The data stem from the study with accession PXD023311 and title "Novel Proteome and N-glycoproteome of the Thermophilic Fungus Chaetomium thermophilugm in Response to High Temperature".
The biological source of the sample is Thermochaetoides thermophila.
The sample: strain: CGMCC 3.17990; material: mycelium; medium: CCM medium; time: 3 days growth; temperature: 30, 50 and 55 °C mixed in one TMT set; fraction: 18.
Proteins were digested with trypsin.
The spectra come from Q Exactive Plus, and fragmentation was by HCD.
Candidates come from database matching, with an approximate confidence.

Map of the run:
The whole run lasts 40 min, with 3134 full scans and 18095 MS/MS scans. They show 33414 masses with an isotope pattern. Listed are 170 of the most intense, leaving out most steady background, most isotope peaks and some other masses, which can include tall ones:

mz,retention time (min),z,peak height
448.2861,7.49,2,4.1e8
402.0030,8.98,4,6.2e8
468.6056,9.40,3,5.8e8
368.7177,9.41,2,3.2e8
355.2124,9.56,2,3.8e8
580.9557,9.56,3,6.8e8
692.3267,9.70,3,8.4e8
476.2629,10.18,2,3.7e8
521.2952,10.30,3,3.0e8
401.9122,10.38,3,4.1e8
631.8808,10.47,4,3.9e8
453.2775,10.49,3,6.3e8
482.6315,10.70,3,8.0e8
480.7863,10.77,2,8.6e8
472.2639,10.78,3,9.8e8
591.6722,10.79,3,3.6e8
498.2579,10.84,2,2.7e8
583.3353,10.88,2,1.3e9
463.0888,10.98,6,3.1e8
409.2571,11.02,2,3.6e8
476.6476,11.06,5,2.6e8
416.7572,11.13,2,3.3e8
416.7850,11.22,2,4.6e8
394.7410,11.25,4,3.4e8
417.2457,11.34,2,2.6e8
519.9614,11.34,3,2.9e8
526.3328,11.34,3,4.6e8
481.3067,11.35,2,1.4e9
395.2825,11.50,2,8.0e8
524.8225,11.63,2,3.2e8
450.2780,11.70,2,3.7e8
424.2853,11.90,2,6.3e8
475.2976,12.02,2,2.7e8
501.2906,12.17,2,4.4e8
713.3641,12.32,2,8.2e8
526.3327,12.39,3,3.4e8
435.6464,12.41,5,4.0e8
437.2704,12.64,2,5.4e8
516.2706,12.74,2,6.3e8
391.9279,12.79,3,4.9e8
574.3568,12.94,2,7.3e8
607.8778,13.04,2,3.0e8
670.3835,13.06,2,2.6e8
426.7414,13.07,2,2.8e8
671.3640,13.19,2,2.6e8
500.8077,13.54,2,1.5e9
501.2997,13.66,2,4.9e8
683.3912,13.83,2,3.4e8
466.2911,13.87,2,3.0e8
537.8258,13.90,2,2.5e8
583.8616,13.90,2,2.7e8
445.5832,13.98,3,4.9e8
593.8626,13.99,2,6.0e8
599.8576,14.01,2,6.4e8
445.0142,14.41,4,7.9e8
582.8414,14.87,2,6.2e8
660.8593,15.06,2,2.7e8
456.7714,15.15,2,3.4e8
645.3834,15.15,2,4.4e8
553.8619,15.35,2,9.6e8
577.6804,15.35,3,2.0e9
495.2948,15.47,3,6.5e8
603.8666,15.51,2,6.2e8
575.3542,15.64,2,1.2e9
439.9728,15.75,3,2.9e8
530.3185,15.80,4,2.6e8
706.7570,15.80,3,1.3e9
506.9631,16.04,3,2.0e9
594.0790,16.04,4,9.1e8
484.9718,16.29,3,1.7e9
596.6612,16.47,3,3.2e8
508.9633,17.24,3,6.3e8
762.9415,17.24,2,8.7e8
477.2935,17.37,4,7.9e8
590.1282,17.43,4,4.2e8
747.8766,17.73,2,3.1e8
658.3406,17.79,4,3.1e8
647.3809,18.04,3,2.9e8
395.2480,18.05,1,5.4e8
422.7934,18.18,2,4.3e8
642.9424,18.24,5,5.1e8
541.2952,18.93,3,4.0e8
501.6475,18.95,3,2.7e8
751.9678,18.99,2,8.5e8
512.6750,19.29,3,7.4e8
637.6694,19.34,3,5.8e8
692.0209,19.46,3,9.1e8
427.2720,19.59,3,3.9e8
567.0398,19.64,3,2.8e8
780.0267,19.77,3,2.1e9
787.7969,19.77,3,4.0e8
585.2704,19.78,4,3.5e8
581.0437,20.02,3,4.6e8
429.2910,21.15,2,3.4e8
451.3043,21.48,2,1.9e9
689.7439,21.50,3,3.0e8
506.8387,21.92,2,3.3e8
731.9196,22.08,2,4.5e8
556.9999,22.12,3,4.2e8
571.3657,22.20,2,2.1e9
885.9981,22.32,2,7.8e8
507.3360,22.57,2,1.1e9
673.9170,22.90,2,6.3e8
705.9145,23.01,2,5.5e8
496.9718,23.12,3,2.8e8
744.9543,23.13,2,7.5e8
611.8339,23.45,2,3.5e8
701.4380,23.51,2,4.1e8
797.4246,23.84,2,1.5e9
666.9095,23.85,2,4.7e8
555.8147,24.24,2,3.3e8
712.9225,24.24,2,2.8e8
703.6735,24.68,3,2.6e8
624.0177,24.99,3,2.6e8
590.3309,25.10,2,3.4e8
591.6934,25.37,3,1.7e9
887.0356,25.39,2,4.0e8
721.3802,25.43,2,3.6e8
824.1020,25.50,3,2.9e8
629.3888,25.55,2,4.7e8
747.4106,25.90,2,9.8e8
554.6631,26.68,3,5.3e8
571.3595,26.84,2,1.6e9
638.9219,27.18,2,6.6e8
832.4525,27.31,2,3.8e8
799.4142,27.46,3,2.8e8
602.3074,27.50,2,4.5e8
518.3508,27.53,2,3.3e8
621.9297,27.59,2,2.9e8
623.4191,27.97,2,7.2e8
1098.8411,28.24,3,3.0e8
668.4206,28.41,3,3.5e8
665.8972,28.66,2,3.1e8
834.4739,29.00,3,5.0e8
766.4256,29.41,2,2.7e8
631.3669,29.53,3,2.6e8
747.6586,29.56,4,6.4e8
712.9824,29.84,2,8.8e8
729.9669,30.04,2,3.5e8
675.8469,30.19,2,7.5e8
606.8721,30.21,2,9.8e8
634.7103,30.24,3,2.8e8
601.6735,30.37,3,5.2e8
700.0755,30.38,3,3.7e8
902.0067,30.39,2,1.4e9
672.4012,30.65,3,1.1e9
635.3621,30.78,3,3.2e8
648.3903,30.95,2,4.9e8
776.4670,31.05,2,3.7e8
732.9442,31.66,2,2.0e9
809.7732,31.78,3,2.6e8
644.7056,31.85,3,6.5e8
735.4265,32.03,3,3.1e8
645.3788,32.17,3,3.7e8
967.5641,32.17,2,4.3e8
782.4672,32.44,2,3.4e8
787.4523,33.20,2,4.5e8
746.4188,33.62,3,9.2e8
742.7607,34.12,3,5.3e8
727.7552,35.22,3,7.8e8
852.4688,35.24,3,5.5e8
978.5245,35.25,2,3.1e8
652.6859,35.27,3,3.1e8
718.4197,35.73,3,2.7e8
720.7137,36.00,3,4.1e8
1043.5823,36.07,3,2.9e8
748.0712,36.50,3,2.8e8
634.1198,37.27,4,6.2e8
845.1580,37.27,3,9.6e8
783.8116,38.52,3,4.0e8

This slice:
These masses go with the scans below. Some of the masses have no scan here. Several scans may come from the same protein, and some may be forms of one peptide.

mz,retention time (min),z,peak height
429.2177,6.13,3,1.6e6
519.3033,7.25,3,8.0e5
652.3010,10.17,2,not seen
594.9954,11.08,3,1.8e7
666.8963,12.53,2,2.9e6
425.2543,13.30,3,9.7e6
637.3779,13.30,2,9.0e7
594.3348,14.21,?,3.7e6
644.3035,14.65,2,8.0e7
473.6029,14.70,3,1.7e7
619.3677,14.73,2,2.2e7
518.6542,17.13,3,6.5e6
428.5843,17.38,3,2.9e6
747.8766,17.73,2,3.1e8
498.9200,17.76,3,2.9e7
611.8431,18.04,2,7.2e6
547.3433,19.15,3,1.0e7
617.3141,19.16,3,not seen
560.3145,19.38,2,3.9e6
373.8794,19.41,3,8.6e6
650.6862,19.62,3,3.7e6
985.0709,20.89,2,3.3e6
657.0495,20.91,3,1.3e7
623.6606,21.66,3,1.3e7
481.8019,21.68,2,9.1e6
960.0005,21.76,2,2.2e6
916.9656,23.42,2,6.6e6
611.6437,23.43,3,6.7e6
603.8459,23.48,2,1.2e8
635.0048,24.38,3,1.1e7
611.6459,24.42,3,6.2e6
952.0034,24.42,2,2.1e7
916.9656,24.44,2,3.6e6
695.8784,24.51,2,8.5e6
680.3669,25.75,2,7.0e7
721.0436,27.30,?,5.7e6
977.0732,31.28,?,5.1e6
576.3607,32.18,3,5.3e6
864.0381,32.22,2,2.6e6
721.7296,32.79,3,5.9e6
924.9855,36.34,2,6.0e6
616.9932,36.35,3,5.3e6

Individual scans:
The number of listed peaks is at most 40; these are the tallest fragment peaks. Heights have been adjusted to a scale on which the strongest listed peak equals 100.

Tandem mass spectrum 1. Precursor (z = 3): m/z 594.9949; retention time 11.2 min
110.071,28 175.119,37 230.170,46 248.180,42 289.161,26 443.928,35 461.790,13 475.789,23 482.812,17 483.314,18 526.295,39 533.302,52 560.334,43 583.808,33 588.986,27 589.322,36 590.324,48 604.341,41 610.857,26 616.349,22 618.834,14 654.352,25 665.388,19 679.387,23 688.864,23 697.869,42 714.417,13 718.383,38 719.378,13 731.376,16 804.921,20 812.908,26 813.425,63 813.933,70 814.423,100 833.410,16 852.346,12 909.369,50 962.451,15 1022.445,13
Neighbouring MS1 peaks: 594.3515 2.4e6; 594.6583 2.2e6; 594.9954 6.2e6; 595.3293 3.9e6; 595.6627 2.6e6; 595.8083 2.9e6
Candidate: [+229.1629]-K[+229.1629]YAEN[+0.9840]NGASITR
Match confidence: 0.90
Also possible: [+229.1629]-K[+229.1629]YAENN[+0.9840]GASITR, probability 0.05
Positional isomers that this scan does not fully resolve.
Fragment ions for the first candidate:
- y(1), 175.119
- intact tag, 230.170
- b(4)^2, 475.789
- b(5)^2, 533.302
- prec-H2O^3, 588.986
- prec-NH3^3, 589.322
- b(6)^2, 590.324
- y(6), 604.341
- b(7)^2, 618.834
- b(8)^2, 654.352
- b(9)-H2O^2, 688.864
- b(9)^2, 697.869
- y(7), 718.383
- y(8), 833.410
- y(9), 962.451

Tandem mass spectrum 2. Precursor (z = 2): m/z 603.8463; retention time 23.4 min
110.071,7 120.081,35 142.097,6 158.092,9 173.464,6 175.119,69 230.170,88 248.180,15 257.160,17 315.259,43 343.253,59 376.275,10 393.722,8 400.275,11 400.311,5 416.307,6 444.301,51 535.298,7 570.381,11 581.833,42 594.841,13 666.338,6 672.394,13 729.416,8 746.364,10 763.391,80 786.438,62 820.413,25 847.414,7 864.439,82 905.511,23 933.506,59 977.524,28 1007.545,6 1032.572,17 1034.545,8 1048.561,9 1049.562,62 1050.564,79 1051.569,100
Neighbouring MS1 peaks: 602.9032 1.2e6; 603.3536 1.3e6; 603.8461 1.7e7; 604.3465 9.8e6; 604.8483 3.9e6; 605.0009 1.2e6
Candidate: [+229.1629]-ITPMGGFVR
Match confidence: 0.99
Fragment ions:
- imm F, 120.081
- y(1)-NH3, 158.092
- y(1), 175.119
- intact tag, 230.170
- y(2)-NH3, 257.160
- a(1), 315.259
- b(1), 343.253
- a(2), 416.307
- b(2), 444.301
- y(5), 535.298
- prec-H2O^2, 594.841
- y(6), 666.338
- b(4), 672.394
- b(5), 729.416
- y(7)-NH3, 746.364
- y(7), 763.391
- b(6), 786.438
- y(8)-NH3, 847.414
- y(8), 864.439
- a(7), 905.511
- b(7), 933.506
- b(8), 1032.572

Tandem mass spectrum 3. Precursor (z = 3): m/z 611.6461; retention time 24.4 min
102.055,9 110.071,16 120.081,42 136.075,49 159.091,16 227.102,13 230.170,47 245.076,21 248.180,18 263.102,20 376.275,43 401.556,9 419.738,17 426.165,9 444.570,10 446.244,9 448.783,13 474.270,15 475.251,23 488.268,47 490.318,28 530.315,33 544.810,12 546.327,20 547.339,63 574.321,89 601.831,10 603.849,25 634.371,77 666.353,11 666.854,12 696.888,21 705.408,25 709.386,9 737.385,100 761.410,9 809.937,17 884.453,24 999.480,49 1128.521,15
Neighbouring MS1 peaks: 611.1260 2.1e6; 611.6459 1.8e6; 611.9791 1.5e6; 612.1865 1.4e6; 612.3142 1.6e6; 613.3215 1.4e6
Candidate: [+229.1629]-MNVYFN[+0.9840]EASGNK[+229.1629]
Match confidence: 0.99
Fragment ions:
- imm E, 102.055
- imm F, 120.081
- imm Y, 136.075
- intact tag, 230.170
- internal N[+0.9840]E, 245.076
- internal FN[+0.9840], 263.102
- y(1), 376.275
- internal YFN[+0.9840], 426.165
- b(2), 475.251
- y(2), 490.318
- y(3)-NH3, 530.315
- a(3), 546.327
- y(3), 547.339
- b(3), 574.321
- y(4), 634.371
- y(5), 705.408
- a(4), 709.386
- b(4), 737.385
- b(5), 884.453
- b(6), 999.480
- b(7), 1128.521

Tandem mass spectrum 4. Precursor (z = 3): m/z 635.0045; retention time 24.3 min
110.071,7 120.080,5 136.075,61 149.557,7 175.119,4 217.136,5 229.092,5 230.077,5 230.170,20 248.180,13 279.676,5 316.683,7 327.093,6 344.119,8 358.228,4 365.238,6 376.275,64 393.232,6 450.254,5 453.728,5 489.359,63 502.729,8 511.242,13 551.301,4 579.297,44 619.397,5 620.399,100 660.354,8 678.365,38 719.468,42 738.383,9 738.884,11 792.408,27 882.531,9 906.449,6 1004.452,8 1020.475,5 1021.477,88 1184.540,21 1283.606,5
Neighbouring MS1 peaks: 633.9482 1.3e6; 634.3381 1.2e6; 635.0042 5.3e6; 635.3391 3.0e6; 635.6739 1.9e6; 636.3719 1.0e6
Candidate: [+229.1629]-YGEVNNDYVMIK[+229.1629]
Match confidence: 0.99
Fragment ions:
- imm Y, 136.075
- internal NN, 229.092
- internal ND, 230.077
- intact tag, 230.170
- internal NND, 344.119
- a(1), 365.238
- y(1), 376.275
- b(1), 393.232
- b(2), 450.254
- y(2), 489.359
- a(3), 551.301
- b(3), 579.297
- y(3), 620.399
- b(4)-H2O, 660.354
- b(4), 678.365
- y(4), 719.468
- b(5), 792.408
- y(5), 882.531
- b(6), 906.449
- b(7)-NH3, 1004.452
- b(7), 1021.477
- b(8), 1184.540
- b(9), 1283.606

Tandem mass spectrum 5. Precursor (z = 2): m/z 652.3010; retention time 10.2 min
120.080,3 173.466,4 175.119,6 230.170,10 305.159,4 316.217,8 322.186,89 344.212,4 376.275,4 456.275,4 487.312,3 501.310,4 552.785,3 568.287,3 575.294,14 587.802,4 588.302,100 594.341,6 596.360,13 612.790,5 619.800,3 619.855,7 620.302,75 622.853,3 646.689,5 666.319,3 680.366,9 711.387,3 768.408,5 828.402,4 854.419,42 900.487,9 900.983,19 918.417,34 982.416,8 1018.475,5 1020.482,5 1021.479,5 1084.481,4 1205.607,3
Candidate: [+229.1629]-NM[+15.9949]M[+15.9949]AASDFR
Match confidence: 0.99
Fragment ions:
- imm F, 120.080
- y(1), 175.119
- intact tag, 230.170
- y(2)-NH3, 305.159
- a(1), 316.217
- y(2), 322.186
- b(1), 344.212
- prec-CH4SO^2, 620.302
- y(6), 666.319
- b(7)-CH4SO, 918.417
- b(7), 982.416

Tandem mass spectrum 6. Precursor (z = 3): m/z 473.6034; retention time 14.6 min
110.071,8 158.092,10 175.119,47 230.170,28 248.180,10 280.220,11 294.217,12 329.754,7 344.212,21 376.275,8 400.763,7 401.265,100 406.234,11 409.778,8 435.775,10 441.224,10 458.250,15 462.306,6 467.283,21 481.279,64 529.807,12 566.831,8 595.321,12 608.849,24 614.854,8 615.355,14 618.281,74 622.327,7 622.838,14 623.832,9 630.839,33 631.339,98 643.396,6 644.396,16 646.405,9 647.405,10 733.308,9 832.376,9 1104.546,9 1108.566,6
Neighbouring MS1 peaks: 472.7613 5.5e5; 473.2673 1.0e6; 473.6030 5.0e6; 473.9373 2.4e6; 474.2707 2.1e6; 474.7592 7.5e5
Candidate: [+229.1629]-K[+229.1629]VDC[+57.0215]PWR
Match confidence: 0.99
Fragment ions:
- y(1)-NH3, 158.092
- y(1), 175.119
- intact tag, 230.170
- b(1)^2, 294.217
- b(3)^2, 401.265
- y(3)-NH3, 441.224
- y(3), 458.250
- b(4)^2, 481.279
- b(5)^2, 529.807
- y(4), 618.281
- y(5), 733.308
- y(6), 832.376

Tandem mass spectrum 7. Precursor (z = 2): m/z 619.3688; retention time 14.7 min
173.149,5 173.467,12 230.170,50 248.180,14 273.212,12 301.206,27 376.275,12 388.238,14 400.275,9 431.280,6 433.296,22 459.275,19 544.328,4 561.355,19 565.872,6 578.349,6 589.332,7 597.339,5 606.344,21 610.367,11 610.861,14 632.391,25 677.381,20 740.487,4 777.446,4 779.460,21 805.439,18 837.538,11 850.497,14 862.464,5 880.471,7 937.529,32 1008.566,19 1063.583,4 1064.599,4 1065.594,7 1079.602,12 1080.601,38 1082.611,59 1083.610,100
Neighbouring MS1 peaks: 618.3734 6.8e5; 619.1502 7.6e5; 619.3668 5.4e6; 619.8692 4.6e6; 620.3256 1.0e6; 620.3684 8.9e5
Candidate: [+229.1629]-ASAFAQGK[+229.1629]
Match confidence: 0.99
Fragment ions:
- intact tag, 230.170
- a(1), 273.212
- b(1), 301.206
- y(1), 376.275
- b(2), 388.238
- a(3), 431.280
- y(2), 433.296
- b(3), 459.275
- y(3)-NH3, 544.328
- y(3), 561.355
- a(4), 578.349
- b(4), 606.344
- prec-H2O^2, 610.367
- y(4), 632.391
- b(5), 677.381
- a(6), 777.446
- y(5), 779.460
- b(6), 805.439
- y(6), 850.497
- b(7), 862.464
- y(7), 937.529

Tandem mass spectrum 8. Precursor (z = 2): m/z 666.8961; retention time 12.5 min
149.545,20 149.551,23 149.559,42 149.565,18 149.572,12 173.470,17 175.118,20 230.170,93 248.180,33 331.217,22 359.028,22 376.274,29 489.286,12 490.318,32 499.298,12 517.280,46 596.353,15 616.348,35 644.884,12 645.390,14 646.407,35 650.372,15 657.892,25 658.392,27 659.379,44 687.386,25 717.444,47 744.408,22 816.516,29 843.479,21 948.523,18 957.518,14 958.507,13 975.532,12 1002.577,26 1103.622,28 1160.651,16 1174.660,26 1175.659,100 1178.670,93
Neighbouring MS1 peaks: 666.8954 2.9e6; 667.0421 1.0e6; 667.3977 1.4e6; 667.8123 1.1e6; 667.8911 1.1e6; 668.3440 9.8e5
Candidate: [+229.1629]-TGEVAGVNK[+229.1629]
Match confidence: 0.99
Fragment ions:
- intact tag, 230.170
- b(1), 331.217
- y(1), 376.274
- a(3), 489.286
- y(2), 490.318
- b(3), 517.280
- b(4), 616.348
- y(4), 646.407
- prec-H2O^2, 657.892
- prec-H2O^2 M+1, 658.392
- b(5), 687.386
- y(5), 717.444
- b(6), 744.408
- y(6), 816.516
- b(7), 843.479
- b(8), 957.518
- y(8), 1002.577

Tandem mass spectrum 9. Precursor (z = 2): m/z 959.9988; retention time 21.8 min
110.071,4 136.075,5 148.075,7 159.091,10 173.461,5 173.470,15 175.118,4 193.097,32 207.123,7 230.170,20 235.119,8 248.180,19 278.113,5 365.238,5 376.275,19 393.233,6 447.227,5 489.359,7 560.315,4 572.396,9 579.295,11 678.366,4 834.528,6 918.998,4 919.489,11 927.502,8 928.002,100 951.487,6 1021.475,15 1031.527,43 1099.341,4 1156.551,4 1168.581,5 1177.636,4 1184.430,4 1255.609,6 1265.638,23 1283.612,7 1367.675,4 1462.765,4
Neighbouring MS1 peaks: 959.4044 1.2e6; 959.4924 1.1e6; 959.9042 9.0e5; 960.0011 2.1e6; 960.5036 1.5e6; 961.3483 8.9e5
Compared with scan 4, the neutral mass is about 15.99 Da heavier. The peaks in common include scan 4's b(1), b(3), b(4), b(7), b(9), y(1) and y(2).
Candidate: [+229.1629]-YGEVNNDYVM[+15.9949]IK[+229.1629]
Match confidence: 0.99
Fragment ions:
- imm Y, 136.075
- intact tag, 230.170
- a(1), 365.238
- y(1), 376.275
- b(1), 393.233
- y(2), 489.359
- y(3)-CH4SO, 572.396
- b(3), 579.295
- b(4), 678.366
- y(5)-CH4SO, 834.528
- prec-CH4SO^2, 928.002
- prec-NH3^2, 951.487
- b(7), 1021.475
- y(8)-CH4SO, 1177.636
- a(9), 1255.609
- b(9), 1283.612
- y(11)-CH4SO, 1462.765

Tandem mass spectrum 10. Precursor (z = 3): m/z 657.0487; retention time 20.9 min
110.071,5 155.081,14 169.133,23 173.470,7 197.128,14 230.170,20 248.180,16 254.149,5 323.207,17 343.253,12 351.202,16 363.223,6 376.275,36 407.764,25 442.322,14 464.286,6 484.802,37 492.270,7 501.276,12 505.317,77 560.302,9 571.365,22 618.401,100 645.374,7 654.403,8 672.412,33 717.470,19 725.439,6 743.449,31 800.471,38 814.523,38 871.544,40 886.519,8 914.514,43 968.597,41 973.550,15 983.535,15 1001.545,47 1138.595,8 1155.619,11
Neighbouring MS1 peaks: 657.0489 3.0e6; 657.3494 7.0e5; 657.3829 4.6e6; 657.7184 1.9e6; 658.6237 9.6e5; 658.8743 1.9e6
Candidate: [+229.1629]-IVETAGNSPGPVIEK[+229.1629]
Match confidence: 0.99
Fragment ions:
- internal PG, 155.081
- internal PV-CO, 169.133
- internal PV, 197.128
- intact tag, 230.170
- internal GPV, 254.149
- b(1), 343.253
- internal PGPV, 351.202
- y(1), 376.275
- y(5)^2, 407.764
- b(2), 442.322
- internal PGPVI, 464.286
- y(7)^2, 484.802
- y(2), 505.317
- b(3), 571.365
- y(3), 618.401
- b(4)-H2O, 654.403
- b(4), 672.412
- y(4), 717.470
- b(5)-H2O, 725.439
- b(5), 743.449
- b(6), 800.471
- y(5), 814.523
- y(6), 871.544
- a(7), 886.519
- b(7), 914.514
- y(7), 968.597
- a(8), 973.550
- b(8)-H2O, 983.535
- b(8), 1001.545
- b(10)-NH3, 1138.595
- b(10), 1155.619

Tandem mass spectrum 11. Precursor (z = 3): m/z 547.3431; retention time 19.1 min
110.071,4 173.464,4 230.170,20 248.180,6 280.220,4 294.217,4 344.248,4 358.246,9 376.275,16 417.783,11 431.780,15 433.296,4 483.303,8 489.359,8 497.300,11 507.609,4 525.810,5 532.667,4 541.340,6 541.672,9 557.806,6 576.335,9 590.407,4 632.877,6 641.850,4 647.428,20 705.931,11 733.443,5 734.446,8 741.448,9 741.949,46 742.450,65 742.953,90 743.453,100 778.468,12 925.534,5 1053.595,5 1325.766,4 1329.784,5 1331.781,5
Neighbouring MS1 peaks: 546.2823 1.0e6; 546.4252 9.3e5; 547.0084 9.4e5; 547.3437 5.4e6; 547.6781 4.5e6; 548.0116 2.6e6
Candidate: [+229.1629]-K[+229.1629]QFMGTLK[+229.1629]
Match confidence: 0.99
Fragment ions:
- intact tag, 230.170
- b(1)^2, 294.217
- b(2)^2, 358.246
- y(1), 376.275
- b(3)^2, 431.780
- y(2), 489.359
- b(4)^2, 497.300
- b(5)^2, 525.810
- prec-H2O^3, 541.340
- prec-NH3^3, 541.672
- b(6)^2, 576.335
- y(3), 590.407
- b(7)^2, 632.877
- y(4), 647.428
- y(5), 778.468
- y(6), 925.534
- y(7), 1053.595

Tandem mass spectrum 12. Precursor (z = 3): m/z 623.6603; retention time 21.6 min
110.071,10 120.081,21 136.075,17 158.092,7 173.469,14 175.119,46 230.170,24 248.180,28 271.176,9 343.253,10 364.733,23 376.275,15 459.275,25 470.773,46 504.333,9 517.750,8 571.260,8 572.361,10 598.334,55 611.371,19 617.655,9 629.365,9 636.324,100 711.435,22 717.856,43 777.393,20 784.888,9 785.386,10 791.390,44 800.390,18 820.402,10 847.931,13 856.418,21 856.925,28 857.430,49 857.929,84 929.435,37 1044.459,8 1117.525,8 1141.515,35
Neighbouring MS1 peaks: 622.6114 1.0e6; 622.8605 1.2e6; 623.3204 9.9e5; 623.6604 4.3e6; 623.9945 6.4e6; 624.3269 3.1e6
Candidate: [+229.1629]-AASLRPDESDYFLR
Match confidence: 0.99
Fragment ions:
- imm F, 120.081
- imm Y, 136.075
- y(1)-NH3, 158.092
- y(1), 175.119
- intact tag, 230.170
- y(2)-NH3, 271.176
- b(5)^2, 364.733
- b(3), 459.275
- b(7)^2, 470.773
- y(9)^2, 571.260
- b(4), 572.361
- y(4), 598.334
- prec-H2O^3, 617.655
- b(10)^2, 636.324
- b(5)-NH3, 711.435
- b(11)^2, 717.856
- y(13)^2, 784.888
- y(13)^2 M+1, 785.386
- b(12)^2, 791.390
- y(6), 800.390
- b(13)^2, 847.931
- y(7), 929.435
- y(8), 1044.459
- y(9), 1141.515

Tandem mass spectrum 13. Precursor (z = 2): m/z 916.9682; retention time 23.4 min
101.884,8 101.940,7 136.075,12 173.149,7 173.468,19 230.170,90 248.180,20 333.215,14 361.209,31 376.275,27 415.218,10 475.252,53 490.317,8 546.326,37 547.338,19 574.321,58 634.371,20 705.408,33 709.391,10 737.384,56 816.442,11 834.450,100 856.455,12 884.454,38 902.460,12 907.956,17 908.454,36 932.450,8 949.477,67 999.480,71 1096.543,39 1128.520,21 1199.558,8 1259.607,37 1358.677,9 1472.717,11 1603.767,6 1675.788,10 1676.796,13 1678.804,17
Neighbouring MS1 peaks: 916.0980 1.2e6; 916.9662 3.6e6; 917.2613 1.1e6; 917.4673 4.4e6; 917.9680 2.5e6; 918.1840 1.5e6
The same neutral mass as scan 3, at another charge. Recurring here: scan 3's b(5), b(6), b(7), y(1), y(2), y(3), y(4) and y(5).
Candidate: [+229.1629]-MNVYFN[+0.9840]EASGNK[+229.1629]
Match confidence: 0.99
Fragment ions:
- imm Y, 136.075
- intact tag, 230.170
- a(1), 333.215
- b(1), 361.209
- y(1), 376.275
- b(2), 475.252
- y(2), 490.317
- a(3), 546.326
- y(3), 547.338
- b(3), 574.321
- y(4), 634.371
- y(5), 705.408
- a(4), 709.391
- b(4), 737.384
- y(6)-H2O, 816.442
- y(6), 834.450
- a(5), 856.455
- b(5), 884.454
- prec-H2O^2, 907.956
- prec-NH3^2, 908.454
- y(7)-NH3, 932.450
- y(7), 949.477
- b(6), 999.480
- y(8), 1096.543
- b(7), 1128.520
- b(8), 1199.558
- y(9), 1259.607
- y(10), 1358.677
- y(11), 1472.717

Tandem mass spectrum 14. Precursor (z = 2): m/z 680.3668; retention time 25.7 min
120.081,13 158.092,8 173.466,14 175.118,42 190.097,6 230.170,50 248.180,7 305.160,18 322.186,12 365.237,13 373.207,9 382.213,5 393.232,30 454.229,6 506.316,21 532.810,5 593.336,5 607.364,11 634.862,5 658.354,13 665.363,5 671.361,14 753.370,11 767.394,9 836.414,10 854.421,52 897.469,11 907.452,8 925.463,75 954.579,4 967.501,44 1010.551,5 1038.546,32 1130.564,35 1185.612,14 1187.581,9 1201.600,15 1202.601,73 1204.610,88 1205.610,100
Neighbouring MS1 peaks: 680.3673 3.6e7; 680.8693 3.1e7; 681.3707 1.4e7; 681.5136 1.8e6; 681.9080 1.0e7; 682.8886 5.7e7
Candidate: [+229.1629]-YLTC[+57.0215]SAIFR
Match confidence: 0.99
Fragment ions:
- imm F, 120.081
- y(1)-NH3, 158.092
- y(1), 175.118
- intact tag, 230.170
- y(2)-NH3, 305.160
- y(2), 322.186
- a(1), 365.237
- b(1), 393.232
- b(2), 506.316
- y(5), 593.336
- b(3), 607.364
- prec-H2O^2, 671.361
- y(6), 753.370
- b(4), 767.394
- b(5)-H2O, 836.414
- b(5), 854.421
- a(6), 897.469
- b(6)-H2O, 907.452
- b(6), 925.463
- y(8), 967.501
- a(7), 1010.551
- b(7), 1038.546
- b(8), 1185.612

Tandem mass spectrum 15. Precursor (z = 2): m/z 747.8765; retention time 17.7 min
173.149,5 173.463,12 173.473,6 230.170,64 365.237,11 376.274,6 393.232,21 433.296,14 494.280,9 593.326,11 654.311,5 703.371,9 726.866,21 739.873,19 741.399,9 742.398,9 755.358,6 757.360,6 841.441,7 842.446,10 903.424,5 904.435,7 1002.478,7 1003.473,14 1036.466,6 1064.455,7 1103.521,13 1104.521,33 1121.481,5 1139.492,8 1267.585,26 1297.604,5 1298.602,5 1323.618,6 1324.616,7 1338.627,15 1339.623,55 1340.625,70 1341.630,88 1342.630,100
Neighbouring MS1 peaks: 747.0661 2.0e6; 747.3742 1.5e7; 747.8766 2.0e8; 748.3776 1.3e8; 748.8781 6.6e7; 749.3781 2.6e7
Candidate: [+229.1629]-YTC[+57.0215]TFC[+57.0215]GK[+229.1629]
Match confidence: 0.90
Fragment ions:
- intact tag, 230.170
- a(1), 365.237
- y(1), 376.274
- b(1), 393.232
- y(2), 433.296
- b(2), 494.280
- y(3), 593.326
- b(3), 654.311
- b(4), 755.358
- y(5), 841.441

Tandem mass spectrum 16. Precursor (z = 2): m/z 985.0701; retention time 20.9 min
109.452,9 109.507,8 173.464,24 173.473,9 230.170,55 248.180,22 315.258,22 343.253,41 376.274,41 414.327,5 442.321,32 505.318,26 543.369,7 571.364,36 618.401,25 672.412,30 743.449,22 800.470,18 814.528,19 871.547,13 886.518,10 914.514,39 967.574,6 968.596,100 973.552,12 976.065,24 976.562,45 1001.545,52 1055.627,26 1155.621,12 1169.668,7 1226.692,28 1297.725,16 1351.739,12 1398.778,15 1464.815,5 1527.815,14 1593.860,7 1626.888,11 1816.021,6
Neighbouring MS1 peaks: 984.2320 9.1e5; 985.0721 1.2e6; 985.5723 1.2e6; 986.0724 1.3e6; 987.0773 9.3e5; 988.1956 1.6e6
Same neutral mass as scan 10, at another charge and at about the same time. Shared peaks include scan 10's b(8), b(10), y(1), y(2), y(3), y(5), y(6) and y(7).
Candidate: [+229.1629]-IVETAGNSPGPVIEK[+229.1629]
Match confidence: 0.99
Fragment ions:
- intact tag, 230.170
- a(1), 315.258
- b(1), 343.253
- y(1), 376.274
- a(2), 414.327
- b(2), 442.321
- y(2), 505.318
- a(3), 543.369
- b(3), 571.364
- y(3), 618.401
- b(4), 672.412
- b(5), 743.449
- b(6), 800.470
- y(5), 814.528
- y(6), 871.547
- a(7), 886.518
- b(7), 914.514
- y(7), 968.596
- a(8), 973.552
- prec-H2O^2, 976.065
- prec-NH3^2, 976.562
- b(8), 1001.545
- y(8), 1055.627
- b(10), 1155.621
- y(9), 1169.668
- y(10), 1226.692
- y(11), 1297.725
- b(12), 1351.739
- y(12), 1398.778
- b(13), 1464.815
- y(13), 1527.815
- b(14), 1593.860
- y(14), 1626.888

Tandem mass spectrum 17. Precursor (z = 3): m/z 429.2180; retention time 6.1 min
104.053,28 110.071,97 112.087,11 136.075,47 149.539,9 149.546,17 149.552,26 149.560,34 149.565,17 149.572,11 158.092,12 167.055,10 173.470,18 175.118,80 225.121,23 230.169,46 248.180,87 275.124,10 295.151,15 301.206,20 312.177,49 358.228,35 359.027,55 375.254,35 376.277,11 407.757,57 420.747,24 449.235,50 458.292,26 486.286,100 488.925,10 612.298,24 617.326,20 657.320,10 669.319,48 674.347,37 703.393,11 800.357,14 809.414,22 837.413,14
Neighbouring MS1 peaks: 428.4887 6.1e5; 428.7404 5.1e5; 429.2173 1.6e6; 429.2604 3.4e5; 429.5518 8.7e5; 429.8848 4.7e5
Candidate: [+229.1629]-AGQMGYHHR
Match confidence: 0.99
Fragment ions:
- imm M, 104.053
- imm H, 110.071
- imm R-NH3, 112.087
- imm Y, 136.075
- y(1)-NH3, 158.092
- y(1), 175.118
- y(3)^2, 225.121
- intact tag, 230.169
- internal HH, 275.124
- y(2)-NH3, 295.151
- b(1), 301.206
- y(2), 312.177
- b(2), 358.228
- y(3), 449.235
- a(3), 458.292
- b(3), 486.286
- y(4), 612.298
- b(4), 617.326
- b(5)-NH3, 657.320
- y(5), 669.319
- b(5), 674.347
- y(6), 800.357
- a(6), 809.414
- b(6), 837.413

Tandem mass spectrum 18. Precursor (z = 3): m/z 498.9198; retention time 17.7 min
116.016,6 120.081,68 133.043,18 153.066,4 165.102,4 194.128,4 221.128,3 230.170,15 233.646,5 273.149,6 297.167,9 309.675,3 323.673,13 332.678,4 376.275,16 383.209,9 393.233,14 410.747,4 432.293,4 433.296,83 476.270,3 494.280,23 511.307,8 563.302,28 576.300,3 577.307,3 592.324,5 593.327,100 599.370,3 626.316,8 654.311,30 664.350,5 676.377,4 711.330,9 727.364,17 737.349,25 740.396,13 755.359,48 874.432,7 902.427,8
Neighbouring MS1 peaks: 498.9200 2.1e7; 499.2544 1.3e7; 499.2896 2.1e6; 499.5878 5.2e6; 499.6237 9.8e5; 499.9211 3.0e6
Same neutral mass as scan 15, at another charge and at about the same time. The peaks in common include that scan's b(1), b(2), b(3), b(4), y(1), y(2) and y(3).
Candidate: [+229.1629]-YTC[+57.0215]TFC[+57.0215]GK[+229.1629]
Match confidence: 0.99
Fragment ions:
- imm F, 120.081
- imm C(cam), 133.043
- intact tag, 230.170
- y(3)^2, 297.167
- y(1), 376.275
- b(1), 393.233
- y(2), 433.296
- b(2)-H2O, 476.270
- b(2), 494.280
- y(3)-NH3, 576.300
- y(3), 593.327
- a(3), 626.316
- b(3), 654.311
- a(4), 727.364
- b(4)-H2O, 737.349
- y(4), 740.396
- b(4), 755.359
- a(5), 874.432
- b(5), 902.427

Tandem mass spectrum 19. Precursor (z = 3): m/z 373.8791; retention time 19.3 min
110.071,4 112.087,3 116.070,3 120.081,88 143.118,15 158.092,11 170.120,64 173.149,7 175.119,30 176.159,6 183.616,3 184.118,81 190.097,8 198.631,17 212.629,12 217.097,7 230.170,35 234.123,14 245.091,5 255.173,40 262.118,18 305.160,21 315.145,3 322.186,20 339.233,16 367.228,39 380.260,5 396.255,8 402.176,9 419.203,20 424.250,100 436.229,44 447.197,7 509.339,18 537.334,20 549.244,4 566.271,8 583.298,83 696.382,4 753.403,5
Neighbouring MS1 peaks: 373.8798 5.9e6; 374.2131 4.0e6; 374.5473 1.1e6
Candidate: [+229.1629]-HGIFNFR
Match confidence: 0.99
Fragment ions:
- imm H, 110.071
- imm R-NH3, 112.087
- imm F, 120.081
- y(1)-NH3, 158.092
- y(1), 175.119
- b(1)^2, 184.118
- b(2)^2, 212.629
- intact tag, 230.170
- internal FN-CO, 234.123
- internal FN, 262.118
- y(2)-NH3, 305.160
- y(2), 322.186
- a(1), 339.233
- b(1), 367.228
- a(2), 396.255
- y(3)-NH3, 419.203
- b(2), 424.250
- y(3), 436.229
- a(3), 509.339
- b(3), 537.334
- y(4)-NH3, 566.271
- y(4), 583.298
- y(5), 696.382
- y(6), 753.403

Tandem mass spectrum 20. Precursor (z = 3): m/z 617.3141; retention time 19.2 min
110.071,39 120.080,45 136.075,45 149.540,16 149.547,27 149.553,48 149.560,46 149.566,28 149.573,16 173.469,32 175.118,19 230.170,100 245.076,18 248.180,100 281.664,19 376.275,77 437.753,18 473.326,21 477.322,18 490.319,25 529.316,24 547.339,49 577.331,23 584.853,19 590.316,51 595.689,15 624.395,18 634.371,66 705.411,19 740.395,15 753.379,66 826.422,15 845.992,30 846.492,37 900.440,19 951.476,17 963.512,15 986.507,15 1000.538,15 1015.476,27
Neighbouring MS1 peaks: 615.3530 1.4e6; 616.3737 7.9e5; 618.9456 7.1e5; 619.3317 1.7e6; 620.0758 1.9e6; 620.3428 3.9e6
Candidate: [+229.1629]-M[+15.9949]NVYFN[+0.9840]EASGNK[+229.1629] at M+1
Match confidence: 0.85
Also possible: other, probability 0.15
Fragment ions:
- imm F, 120.080
- imm Y, 136.075
- intact tag, 230.170
- y(1), 376.275
- y(2), 490.319
- y(3), 547.339
- b(3), 590.316
- y(4), 634.371
- y(5), 705.411
- b(4), 753.379
- b(5), 900.440
- b(6)-CH4SO, 951.476
- b(6), 1015.476

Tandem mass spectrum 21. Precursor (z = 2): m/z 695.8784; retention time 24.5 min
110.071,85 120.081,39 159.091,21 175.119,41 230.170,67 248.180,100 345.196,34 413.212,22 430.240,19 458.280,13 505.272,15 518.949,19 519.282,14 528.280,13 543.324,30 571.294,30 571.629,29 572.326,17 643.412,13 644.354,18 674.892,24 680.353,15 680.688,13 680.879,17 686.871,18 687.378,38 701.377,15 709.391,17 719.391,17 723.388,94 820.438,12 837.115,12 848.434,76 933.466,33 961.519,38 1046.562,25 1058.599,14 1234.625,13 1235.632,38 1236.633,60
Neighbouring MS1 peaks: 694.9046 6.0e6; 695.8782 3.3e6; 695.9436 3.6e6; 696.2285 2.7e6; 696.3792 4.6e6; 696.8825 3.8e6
Candidate: [+229.1629]-DINFEIPASR
Match confidence: 0.99
Fragment ions:
- imm F, 120.081
- y(1), 175.119
- intact tag, 230.170
- b(1), 345.196
- y(4)-NH3, 413.212
- y(4), 430.240
- b(2), 458.280
- y(5), 543.324
- b(3), 572.326
- prec-H2O^2, 686.871
- b(4)-H2O, 701.377
- b(4), 719.391
- a(5), 820.438
- b(5), 848.434
- b(6), 961.519
- y(9), 1046.562

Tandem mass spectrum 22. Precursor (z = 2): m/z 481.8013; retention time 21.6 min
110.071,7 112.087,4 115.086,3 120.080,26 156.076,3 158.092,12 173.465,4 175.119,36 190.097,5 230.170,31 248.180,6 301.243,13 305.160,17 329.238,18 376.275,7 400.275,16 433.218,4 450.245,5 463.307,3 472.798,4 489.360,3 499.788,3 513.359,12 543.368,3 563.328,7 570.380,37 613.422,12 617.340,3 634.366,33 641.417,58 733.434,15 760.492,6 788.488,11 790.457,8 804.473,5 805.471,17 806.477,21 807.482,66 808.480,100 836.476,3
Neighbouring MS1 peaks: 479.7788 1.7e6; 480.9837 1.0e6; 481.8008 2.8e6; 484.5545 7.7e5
Candidate: [+229.1629]-VALGAFR
Match confidence: 0.99
Fragment ions:
- imm R-NH3, 112.087
- imm F, 120.080
- y(1)-NH3, 158.092
- y(1), 175.119
- intact tag, 230.170
- a(1), 301.243
- y(2)-NH3, 305.160
- b(1), 329.238
- b(2), 400.275
- y(4)-NH3, 433.218
- y(4), 450.245
- prec-H2O^2, 472.798
- b(3), 513.359
- y(5), 563.328
- b(4), 570.380
- a(5), 613.422
- y(6)-NH3, 617.340
- y(6), 634.366
- b(5), 641.417
- a(6), 760.492
- b(6), 788.488

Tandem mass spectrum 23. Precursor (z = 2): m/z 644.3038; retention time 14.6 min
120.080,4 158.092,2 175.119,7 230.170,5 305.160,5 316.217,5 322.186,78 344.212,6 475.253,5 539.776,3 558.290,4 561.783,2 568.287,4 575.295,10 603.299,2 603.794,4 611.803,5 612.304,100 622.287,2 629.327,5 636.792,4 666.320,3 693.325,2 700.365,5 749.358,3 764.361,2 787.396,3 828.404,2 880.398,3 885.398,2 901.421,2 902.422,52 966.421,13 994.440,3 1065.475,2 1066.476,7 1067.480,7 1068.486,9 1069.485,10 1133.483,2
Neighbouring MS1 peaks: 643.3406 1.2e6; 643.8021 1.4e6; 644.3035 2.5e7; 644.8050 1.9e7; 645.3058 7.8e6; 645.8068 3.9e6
Against scan 5, the neutral mass is about 15.99 Da lighter. Shared peaks include scan 5's b(1), y(1), y(2) and y(6). Shifted by that mass: scan 5's b(7) to 966.421.
Candidate: [+229.1629]-NMM[+15.9949]AASDFR
Match confidence: 0.98
Fragment ions:
- imm F, 120.080
- y(1)-NH3, 158.092
- y(1), 175.119
- intact tag, 230.170
- y(2)-NH3, 305.160
- a(1), 316.217
- y(2), 322.186
- b(1), 344.212
- b(2), 475.253
- b(3)-CH4SO, 558.290
- prec-CH4SO^2, 612.304
- b(3), 622.287
- b(4)-CH4SO, 629.327
- y(6), 666.320
- b(4), 693.325
- b(5)-CH4SO, 700.365
- y(7)-CH4SO, 749.358
- b(5), 764.361
- b(6)-CH4SO, 787.396
- y(8)-CH4SO, 880.398
- b(7)-CH4SO, 902.422
- b(7), 966.421

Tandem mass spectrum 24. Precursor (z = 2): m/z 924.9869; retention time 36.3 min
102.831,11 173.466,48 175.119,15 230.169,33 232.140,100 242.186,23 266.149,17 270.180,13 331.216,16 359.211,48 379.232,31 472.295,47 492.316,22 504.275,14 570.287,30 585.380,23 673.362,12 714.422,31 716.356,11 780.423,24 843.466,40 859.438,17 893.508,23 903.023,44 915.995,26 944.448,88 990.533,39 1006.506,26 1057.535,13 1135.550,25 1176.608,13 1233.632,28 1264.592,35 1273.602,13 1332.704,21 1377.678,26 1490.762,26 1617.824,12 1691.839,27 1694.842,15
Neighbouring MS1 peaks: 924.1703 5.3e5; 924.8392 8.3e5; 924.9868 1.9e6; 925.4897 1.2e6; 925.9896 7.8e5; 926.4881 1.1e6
Candidate: [+229.1629]-ELIEEFWGVIGDGR
Match confidence: 0.99
Fragment ions:
- y(1), 175.119
- intact tag, 230.169
- y(2), 232.140
- internal GVI, 270.180
- a(1), 331.216
- b(1), 359.211
- b(2), 472.295
- b(3), 585.380
- y(7), 673.362
- b(4), 714.422
- b(5), 843.466
- y(8), 859.438
- b(6), 990.533
- y(9), 1006.506
- y(10), 1135.550
- b(7), 1176.608
- b(8), 1233.632
- y(11), 1264.592
- b(9), 1332.704
- y(12), 1377.678
- y(13), 1490.762
- b(12), 1617.824

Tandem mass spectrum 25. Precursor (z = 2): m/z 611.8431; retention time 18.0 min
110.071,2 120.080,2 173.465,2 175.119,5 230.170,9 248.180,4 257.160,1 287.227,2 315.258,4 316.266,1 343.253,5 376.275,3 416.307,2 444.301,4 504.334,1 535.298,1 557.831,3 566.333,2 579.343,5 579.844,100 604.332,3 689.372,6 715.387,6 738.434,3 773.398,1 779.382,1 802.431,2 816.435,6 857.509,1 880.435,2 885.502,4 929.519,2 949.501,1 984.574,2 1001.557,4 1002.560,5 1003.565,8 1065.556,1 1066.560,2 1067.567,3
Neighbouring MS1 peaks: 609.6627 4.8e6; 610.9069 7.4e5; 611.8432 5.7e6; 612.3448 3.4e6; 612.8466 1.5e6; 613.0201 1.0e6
Relative to scan 2, this peptide measures about 15.99 Da heavier. The peaks in common include that scan's b(1), b(2), y(1) and y(5). Moved by the same mass: scan 2's b(6) to 802.431, b(7) to 949.501, y(7) to 779.382, y(8) to 880.435.
Candidate: [+229.1629]-ITPM[+15.9949]GGFVR
Match confidence: 0.90
Fragment ions:
- imm F, 120.080
- y(1), 175.119
- intact tag, 230.170
- y(2)-NH3, 257.160
- a(1), 315.258
- b(1), 343.253
- a(2), 416.307
- b(2), 444.301
- y(5), 535.298
- prec-CH4SO^2, 579.844
- y(7)-CH4SO, 715.387
- b(6)-CH4SO, 738.434
- y(7), 779.382
- b(6), 802.431
- y(8)-CH4SO, 816.435
- y(8), 880.435
- b(7)-CH4SO, 885.502
- b(7), 949.501
- b(8)-CH4SO, 984.574

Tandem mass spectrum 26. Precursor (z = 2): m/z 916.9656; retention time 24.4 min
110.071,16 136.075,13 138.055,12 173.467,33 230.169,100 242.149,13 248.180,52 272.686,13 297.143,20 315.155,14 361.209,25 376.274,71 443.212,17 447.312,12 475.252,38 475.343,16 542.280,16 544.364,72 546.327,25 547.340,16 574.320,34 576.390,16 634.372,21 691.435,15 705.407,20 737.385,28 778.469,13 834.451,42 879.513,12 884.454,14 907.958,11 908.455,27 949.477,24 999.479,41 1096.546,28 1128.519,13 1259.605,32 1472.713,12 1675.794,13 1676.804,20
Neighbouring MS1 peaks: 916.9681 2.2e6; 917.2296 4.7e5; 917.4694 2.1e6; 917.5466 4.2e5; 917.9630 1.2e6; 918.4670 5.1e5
The same neutral mass as scan 3, at another charge and at about the same time. Shared peaks include that scan's b(4), b(5), b(6), b(7), y(1), y(3), y(4) and y(5).
Candidate: [+229.1629]-MNVYFN[+0.9840]EASGNK[+229.1629]
Match confidence: 0.99
Fragment ions:
- imm Y, 136.075
- intact tag, 230.169
- b(1), 361.209
- y(1), 376.274
- b(2), 475.252
- a(3), 546.327
- y(3), 547.340
- b(3), 574.320
- y(4), 634.372
- y(5), 705.407
- b(4), 737.385
- y(6), 834.451
- b(5), 884.454
- prec-H2O^2, 907.958
- prec-NH3^2, 908.455
- y(7), 949.477
- b(6), 999.479
- y(8), 1096.546
- b(7), 1128.519
- y(9), 1259.605
- y(11), 1472.713

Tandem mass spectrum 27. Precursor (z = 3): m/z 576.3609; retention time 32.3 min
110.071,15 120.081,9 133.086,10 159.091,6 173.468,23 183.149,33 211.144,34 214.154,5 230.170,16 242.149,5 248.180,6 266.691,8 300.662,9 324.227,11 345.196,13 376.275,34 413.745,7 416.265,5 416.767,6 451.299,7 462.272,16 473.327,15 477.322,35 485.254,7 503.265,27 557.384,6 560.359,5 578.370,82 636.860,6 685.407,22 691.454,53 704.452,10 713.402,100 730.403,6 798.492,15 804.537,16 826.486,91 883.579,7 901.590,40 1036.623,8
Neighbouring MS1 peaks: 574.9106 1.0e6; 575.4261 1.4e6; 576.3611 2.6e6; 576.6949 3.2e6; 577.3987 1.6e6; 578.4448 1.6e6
Candidate: [+229.1629]-N[+0.9840]GTPILPLLTTK[+229.1629]
Match confidence: 0.99
Fragment ions:
- internal PI-CO, 183.149
- internal PI, 211.144
- intact tag, 230.170
- internal PIL, 324.227
- b(1), 345.196
- y(1), 376.275
- y(6)^2, 451.299
- y(2), 477.322
- b(3)-H2O, 485.254
- b(3), 503.265
- y(3)-H2O, 560.359
- y(3), 578.370
- a(5), 685.407
- y(4), 691.454
- b(5), 713.402
- a(6), 798.492
- y(5), 804.537
- b(6), 826.486
- y(6)-H2O, 883.579
- y(6), 901.590
- b(8), 1036.623

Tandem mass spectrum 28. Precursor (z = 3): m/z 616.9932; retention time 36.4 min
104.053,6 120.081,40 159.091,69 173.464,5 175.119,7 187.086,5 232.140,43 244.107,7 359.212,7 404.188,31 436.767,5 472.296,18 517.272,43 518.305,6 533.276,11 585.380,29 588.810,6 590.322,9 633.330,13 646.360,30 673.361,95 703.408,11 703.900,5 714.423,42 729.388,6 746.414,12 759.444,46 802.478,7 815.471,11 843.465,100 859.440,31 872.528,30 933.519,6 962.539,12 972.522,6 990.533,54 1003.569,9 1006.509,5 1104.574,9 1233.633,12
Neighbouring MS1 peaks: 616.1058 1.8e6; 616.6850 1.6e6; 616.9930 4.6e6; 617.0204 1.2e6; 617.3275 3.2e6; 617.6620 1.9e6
Same neutral mass as scan 24, in a different charge state and at about the same time. Recurring here: that scan's b(5), b(6), b(8), y(1), y(2), y(7), y(8) and y(9).
Candidate: [+229.1629]-ELIEEFWGVIGDGR
Match confidence: 0.99
Fragment ions:
- imm F, 120.081
- imm W, 159.091
- y(1), 175.119
- y(2), 232.140
- internal WG, 244.107
- b(1), 359.212
- y(4), 404.188
- b(2), 472.296
- y(5), 517.272
- b(3), 585.380
- y(7), 673.361
- b(4), 714.423
- a(5), 815.471
- b(5), 843.465
- y(8), 859.440
- a(6), 962.539
- b(6)-H2O, 972.522
- b(6), 990.533
- y(9), 1006.509
- b(8), 1233.633

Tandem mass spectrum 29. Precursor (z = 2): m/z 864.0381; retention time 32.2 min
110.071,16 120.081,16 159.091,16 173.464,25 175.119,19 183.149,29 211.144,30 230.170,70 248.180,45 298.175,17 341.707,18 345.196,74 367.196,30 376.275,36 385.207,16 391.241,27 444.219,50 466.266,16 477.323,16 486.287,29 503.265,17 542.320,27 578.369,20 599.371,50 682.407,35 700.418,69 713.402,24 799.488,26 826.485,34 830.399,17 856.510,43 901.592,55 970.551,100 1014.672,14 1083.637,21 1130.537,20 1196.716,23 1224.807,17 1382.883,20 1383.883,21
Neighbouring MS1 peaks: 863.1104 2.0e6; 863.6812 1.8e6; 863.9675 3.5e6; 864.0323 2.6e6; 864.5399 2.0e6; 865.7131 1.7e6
Same neutral mass as scan 27, at another charge and at about the same time. Shared peaks include that scan's b(1), b(3), b(5), b(6), y(1), y(2), y(3) and y(6).
Candidate: [+229.1629]-N[+0.9840]GTPILPLLTTK[+229.1629]
Match confidence: 0.99
Fragment ions:
- intact tag, 230.170
- b(1), 345.196
- y(1), 376.275
- y(2), 477.323
- b(3), 503.265
- y(3), 578.369
- b(5), 713.402
- b(6), 826.485
- y(6), 901.592
- y(7), 1014.672
- y(9), 1224.807
- y(11), 1382.883
- y(11) M+1, 1383.883

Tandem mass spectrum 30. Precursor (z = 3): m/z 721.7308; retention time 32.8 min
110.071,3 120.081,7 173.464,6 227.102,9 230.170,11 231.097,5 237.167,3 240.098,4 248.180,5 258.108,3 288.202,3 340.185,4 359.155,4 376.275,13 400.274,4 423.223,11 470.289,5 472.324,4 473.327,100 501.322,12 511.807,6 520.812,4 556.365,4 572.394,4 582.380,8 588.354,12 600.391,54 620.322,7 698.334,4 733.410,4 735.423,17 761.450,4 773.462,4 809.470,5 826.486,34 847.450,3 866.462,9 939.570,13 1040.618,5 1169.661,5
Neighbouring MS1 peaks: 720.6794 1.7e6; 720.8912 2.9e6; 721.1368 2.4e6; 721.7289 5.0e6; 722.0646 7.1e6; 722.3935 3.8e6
Candidate: [+229.1629]-AVTVPELTQ[+0.9840]QMFDPK[+229.1629]
Match confidence: 0.85
Also possible: [+229.1629]-AVTVPELTQQMFDPK[+229.1629] at M+1, probability 0.10; [+229.1629]-AVTVPELTQQ[+0.9840]MFDPK[+229.1629], probability 0.05
Fragment ions for the first candidate:
- imm F, 120.081
- internal PE, 227.102
- intact tag, 230.170
- internal TQ[+0.9840], 231.097
- y(2)^2, 237.167
- internal Q[+0.9840]Q, 258.108
- internal PEL, 340.185
- internal TQ[+0.9840]Q, 359.155
- y(1), 376.275
- b(2), 400.274
- y(2), 473.327
- b(3), 501.322
- a(4), 572.394
- b(4)-H2O, 582.380
- y(3), 588.354
- b(4), 600.391
- internal PELTQ[+0.9840]Q, 698.334
- y(4), 735.423
- b(6), 826.486
- y(5), 866.462
- b(7), 939.570
- b(8), 1040.618
- b(9), 1169.661

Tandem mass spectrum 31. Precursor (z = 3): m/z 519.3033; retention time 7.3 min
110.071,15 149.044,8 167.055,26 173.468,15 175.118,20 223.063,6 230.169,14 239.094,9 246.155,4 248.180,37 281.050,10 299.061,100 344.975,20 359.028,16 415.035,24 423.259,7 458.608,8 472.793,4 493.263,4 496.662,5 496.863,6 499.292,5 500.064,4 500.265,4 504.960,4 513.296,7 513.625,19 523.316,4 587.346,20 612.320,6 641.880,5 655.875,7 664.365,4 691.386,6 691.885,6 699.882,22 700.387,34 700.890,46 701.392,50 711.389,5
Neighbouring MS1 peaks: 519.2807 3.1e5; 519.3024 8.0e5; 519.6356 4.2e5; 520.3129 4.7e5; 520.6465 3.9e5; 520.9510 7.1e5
Candidate: [+229.1629]-K[+229.1629]Q[+0.9840]EVTQHAR
Match confidence: 0.98
Fragment ions:
- imm H, 110.071
- y(1), 175.118
- intact tag, 230.169
- y(2), 246.155
- b(3)^2, 423.259
- b(4)^2, 472.793
- y(4)-H2O, 493.263
- prec-H2O^3, 513.296
- prec-NH3^3, 513.625
- b(5)^2, 523.316
- b(6)^2, 587.346
- y(5), 612.320
- b(7)^2, 655.875
- y(6), 711.389

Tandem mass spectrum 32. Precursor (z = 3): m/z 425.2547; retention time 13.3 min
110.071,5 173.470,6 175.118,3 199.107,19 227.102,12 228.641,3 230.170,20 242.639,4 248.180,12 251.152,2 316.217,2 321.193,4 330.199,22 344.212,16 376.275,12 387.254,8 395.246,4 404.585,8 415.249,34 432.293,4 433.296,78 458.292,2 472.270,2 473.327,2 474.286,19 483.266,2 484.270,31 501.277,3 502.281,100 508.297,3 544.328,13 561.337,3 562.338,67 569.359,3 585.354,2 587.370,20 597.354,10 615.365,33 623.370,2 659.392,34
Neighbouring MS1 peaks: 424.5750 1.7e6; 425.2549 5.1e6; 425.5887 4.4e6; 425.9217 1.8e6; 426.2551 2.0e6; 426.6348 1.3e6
Candidate: [+229.1629]-NASLPEGK[+229.1629]
Match confidence: 0.99
Fragment ions:
- internal PE-CO, 199.107
- internal PE, 227.102
- intact tag, 230.170
- a(1), 316.217
- y(4)-H2O^2, 321.193
- y(4)^2, 330.199
- b(1), 344.212
- y(1), 376.275
- a(2), 387.254
- b(2), 415.249
- y(2), 433.296
- a(3), 474.286
- b(3)-H2O, 484.270
- b(3), 502.281
- y(3)-H2O, 544.328
- y(3), 562.338
- a(4), 587.370
- b(4)-H2O, 597.354
- b(4), 615.365
- y(4), 659.392

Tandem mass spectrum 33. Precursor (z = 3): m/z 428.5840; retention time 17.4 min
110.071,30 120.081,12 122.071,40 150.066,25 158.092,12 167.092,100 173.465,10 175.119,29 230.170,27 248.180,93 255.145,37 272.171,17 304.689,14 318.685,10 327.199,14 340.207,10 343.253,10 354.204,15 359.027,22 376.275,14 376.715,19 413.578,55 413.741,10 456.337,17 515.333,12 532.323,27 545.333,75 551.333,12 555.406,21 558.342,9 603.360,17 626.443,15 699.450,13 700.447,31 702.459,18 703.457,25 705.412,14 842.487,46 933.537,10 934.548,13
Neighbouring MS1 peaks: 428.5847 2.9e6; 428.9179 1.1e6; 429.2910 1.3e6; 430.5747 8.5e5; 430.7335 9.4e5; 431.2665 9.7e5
Candidate: [+229.1629]-H[+57.0215]GSLAFLPR
Match confidence: 0.70
Also possible: other, probability 0.30
Fragment ions:
- imm H, 110.071
- imm F, 120.081
- y(1)-NH3, 158.092
- y(1), 175.119
- intact tag, 230.170
- y(2)-NH3, 255.145
- y(2), 272.171
- b(5)^2, 376.715
- y(4), 532.323
- y(5), 603.360
- y(8)-H2O, 842.487

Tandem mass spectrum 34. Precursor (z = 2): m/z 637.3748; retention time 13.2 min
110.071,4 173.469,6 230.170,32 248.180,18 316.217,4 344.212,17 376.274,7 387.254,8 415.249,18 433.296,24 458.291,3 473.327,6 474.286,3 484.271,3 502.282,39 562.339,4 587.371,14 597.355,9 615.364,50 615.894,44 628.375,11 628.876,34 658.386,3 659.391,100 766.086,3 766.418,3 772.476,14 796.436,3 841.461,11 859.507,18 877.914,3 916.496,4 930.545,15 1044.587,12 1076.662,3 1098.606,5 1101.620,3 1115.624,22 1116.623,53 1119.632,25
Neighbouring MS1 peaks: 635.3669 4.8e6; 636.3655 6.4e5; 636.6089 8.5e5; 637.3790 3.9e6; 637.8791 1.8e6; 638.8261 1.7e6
Same neutral mass as scan 32, in a different charge state and at about the same time. Shared peaks include that scan's b(1), b(2), b(3), b(4), y(1), y(2), y(3) and y(4).
Candidate: [+229.1629]-NASLPEGK[+229.1629]
Match confidence: 0.90
Fragment ions:
- intact tag, 230.170
- a(1), 316.217
- b(1), 344.212
- y(1), 376.274
- a(2), 387.254
- b(2), 415.249
- y(2), 433.296
- a(3), 474.286
- b(3)-H2O, 484.271
- b(3), 502.282
- y(3), 562.339
- a(4), 587.371
- b(4)-H2O, 597.355
- b(4), 615.364
- prec-H2O^2, 628.375
- y(4), 659.391
- y(5), 772.476
- b(6), 841.461
- y(6), 859.507
- y(7), 930.545

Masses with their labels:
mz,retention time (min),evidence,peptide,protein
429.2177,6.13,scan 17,[+229.1629]-AGQMGYHHR,Large ribosomal subunit protein uL3 (G0RXW1)
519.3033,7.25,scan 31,[+229.1629]-K[+229.1629]Q[+0.9840]EVTQHAR,60S ribosomal protein L43-like protein (G0S6B0)
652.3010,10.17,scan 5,[+229.1629]-NM[+15.9949]M[+15.9949]AASDFR,Tubulin beta chain (G0SA54)
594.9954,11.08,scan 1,[+229.1629]-K[+229.1629]YAEN[+0.9840]NGASITR (site uncertain),Large ribosomal subunit protein uL3 (G0RXW1)
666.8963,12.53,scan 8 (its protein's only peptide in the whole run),[+229.1629]-TGEVAGVNK[+229.1629],Zn(2)-C6 fungal-type domain-containing protein (G0SA88) (rests on one peptide)
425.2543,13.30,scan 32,[+229.1629]-NASLPEGK[+229.1629],Inositol-1-monophosphatase (G0S8K8)
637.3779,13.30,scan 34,[+229.1629]-NASLPEGK[+229.1629],Inositol-1-monophosphatase (G0S8K8)
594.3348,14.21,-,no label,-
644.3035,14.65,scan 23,[+229.1629]-NMM[+15.9949]AASDFR,Tubulin beta chain (G0SA54)
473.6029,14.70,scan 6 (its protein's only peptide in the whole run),[+229.1629]-K[+229.1629]VDC[+57.0215]PWR,FAR1 domain-containing protein (G0SFM8) (rests on one peptide)
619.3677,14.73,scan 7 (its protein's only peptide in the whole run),[+229.1629]-ASAFAQGK[+229.1629],60S ribosomal protein L44-like protein (G0SBZ6) (rests on one peptide)
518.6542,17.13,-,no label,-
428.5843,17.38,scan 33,[+229.1629]-H[+57.0215]GSLAFLPR (uncertain),"Large ribosomal subunit protein uL3 (G0RXW1), if the peptide is right"
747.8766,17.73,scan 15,[+229.1629]-YTC[+57.0215]TFC[+57.0215]GK[+229.1629],60S ribosomal protein L43-like protein (G0S6B0)
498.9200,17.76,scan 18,[+229.1629]-YTC[+57.0215]TFC[+57.0215]GK[+229.1629],60S ribosomal protein L43-like protein (G0S6B0)
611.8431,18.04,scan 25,[+229.1629]-ITPM[+15.9949]GGFVR,Large ribosomal subunit protein uL3 (G0RXW1)
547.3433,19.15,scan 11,[+229.1629]-K[+229.1629]QFMGTLK[+229.1629],Large ribosomal subunit protein uL3 (G0RXW1)
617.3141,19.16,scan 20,[+229.1629]-M[+15.9949]NVYFN[+0.9840]EASGNK[+229.1629] at M+1,Tubulin beta chain (G0SA54)
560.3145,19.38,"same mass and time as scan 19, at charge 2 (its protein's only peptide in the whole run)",[+229.1629]-HGIFNFR,Dolichyl-diphosphooligosaccharide--protein glycosyltransferase subunit WBP1 (G0RZZ1) (rests on one peptide)
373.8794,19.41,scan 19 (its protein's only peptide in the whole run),[+229.1629]-HGIFNFR,Dolichyl-diphosphooligosaccharide--protein glycosyltransferase subunit WBP1 (G0RZZ1) (rests on one peptide)
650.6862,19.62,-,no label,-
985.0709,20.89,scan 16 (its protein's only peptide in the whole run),[+229.1629]-IVETAGNSPGPVIEK[+229.1629],Uncharacterized protein (G0SAI5) (rests on one peptide)
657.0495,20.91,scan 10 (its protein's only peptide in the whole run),[+229.1629]-IVETAGNSPGPVIEK[+229.1629],Uncharacterized protein (G0SAI5) (rests on one peptide)
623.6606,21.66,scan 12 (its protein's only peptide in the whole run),[+229.1629]-AASLRPDESDYFLR,"alpha-1,3-glucan synthase (G0S3E0) (rests on one peptide)"
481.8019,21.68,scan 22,[+229.1629]-VALGAFR,ATPase-like protein (G0SHA0)
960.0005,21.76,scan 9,[+229.1629]-YGEVNNDYVM[+15.9949]IK[+229.1629],Large ribosomal subunit protein uL3 (G0RXW1)
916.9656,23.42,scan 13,[+229.1629]-MNVYFN[+0.9840]EASGNK[+229.1629],Tubulin beta chain (G0SA54)
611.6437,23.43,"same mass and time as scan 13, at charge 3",[+229.1629]-MNVYFN[+0.9840]EASGNK[+229.1629],Tubulin beta chain (G0SA54)
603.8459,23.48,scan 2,[+229.1629]-ITPMGGFVR,Large ribosomal subunit protein uL3 (G0RXW1)
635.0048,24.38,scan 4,[+229.1629]-YGEVNNDYVMIK[+229.1629],Large ribosomal subunit protein uL3 (G0RXW1)
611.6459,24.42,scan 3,[+229.1629]-MNVYFN[+0.9840]EASGNK[+229.1629],Tubulin beta chain (G0SA54)
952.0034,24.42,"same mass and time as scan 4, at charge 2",[+229.1629]-YGEVNNDYVMIK[+229.1629],Large ribosomal subunit protein uL3 (G0RXW1)
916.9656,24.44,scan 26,[+229.1629]-MNVYFN[+0.9840]EASGNK[+229.1629],Tubulin beta chain (G0SA54)
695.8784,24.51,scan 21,[+229.1629]-DINFEIPASR,ATPase-like protein (G0SHA0)
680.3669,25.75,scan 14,[+229.1629]-YLTC[+57.0215]SAIFR,Tubulin beta chain (G0SA54)
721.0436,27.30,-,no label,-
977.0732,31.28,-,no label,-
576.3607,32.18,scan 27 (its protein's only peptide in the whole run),[+229.1629]-N[+0.9840]GTPILPLLTTK[+229.1629],Thymidylate synthase (G0S337) (rests on one peptide)
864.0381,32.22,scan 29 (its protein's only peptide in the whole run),[+229.1629]-N[+0.9840]GTPILPLLTTK[+229.1629],Thymidylate synthase (G0S337) (rests on one peptide)
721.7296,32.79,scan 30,[+229.1629]-AVTVPELTQ[+0.9840]QMFDPK[+229.1629] (modification uncertain),Tubulin beta chain (G0SA54)
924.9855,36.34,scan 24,[+229.1629]-ELIEEFWGVIGDGR,Inositol-1-monophosphatase (G0S8K8)
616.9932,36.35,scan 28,[+229.1629]-ELIEEFWGVIGDGR,Inositol-1-monophosphatase (G0S8K8)

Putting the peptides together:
- Scans 1, 2, 4, 9, 11, 17 and 25: 5 peptides of Large ribosomal subunit protein uL3 (CTHT_0004490, G0RXW1, Chaetomium thermophilum). These scans cover residues 136-147, 268-276, 306-326 and 378-385 of its 392 residues. Scan 33 may belong here too.
- Scans 3, 5, 13, 14, 20, 23, 26 and 30: 4 peptides of Tubulin beta chain (CTHT_0041050, G0SA54, Chaetomium thermophilum). These scans cover residues 47-58, 283-306 and 310-318 of its 447 residues.
- Scans 15, 18 and 31: 2 peptides of 60S ribosomal protein L43-like protein (CTHT_0026110, G0S6B0, Chaetomium thermophilum). These scans cover residues 28-44 of its 92 residues.
- Scans 21 and 22: 2 peptides of ATPase-like protein (CTHT_0069260, G0SHA0, Chaetomium thermophilum). These scans cover residues 280-286 and 620-629 of its 1504 residues.
- Scans 24, 28, 32 and 34: 2 peptides of Inositol-1-monophosphatase (CTHT_0038440, G0S8K8, Chaetomium thermophilum). These scans cover residues 144-151 and 285-298 of its 303 residues.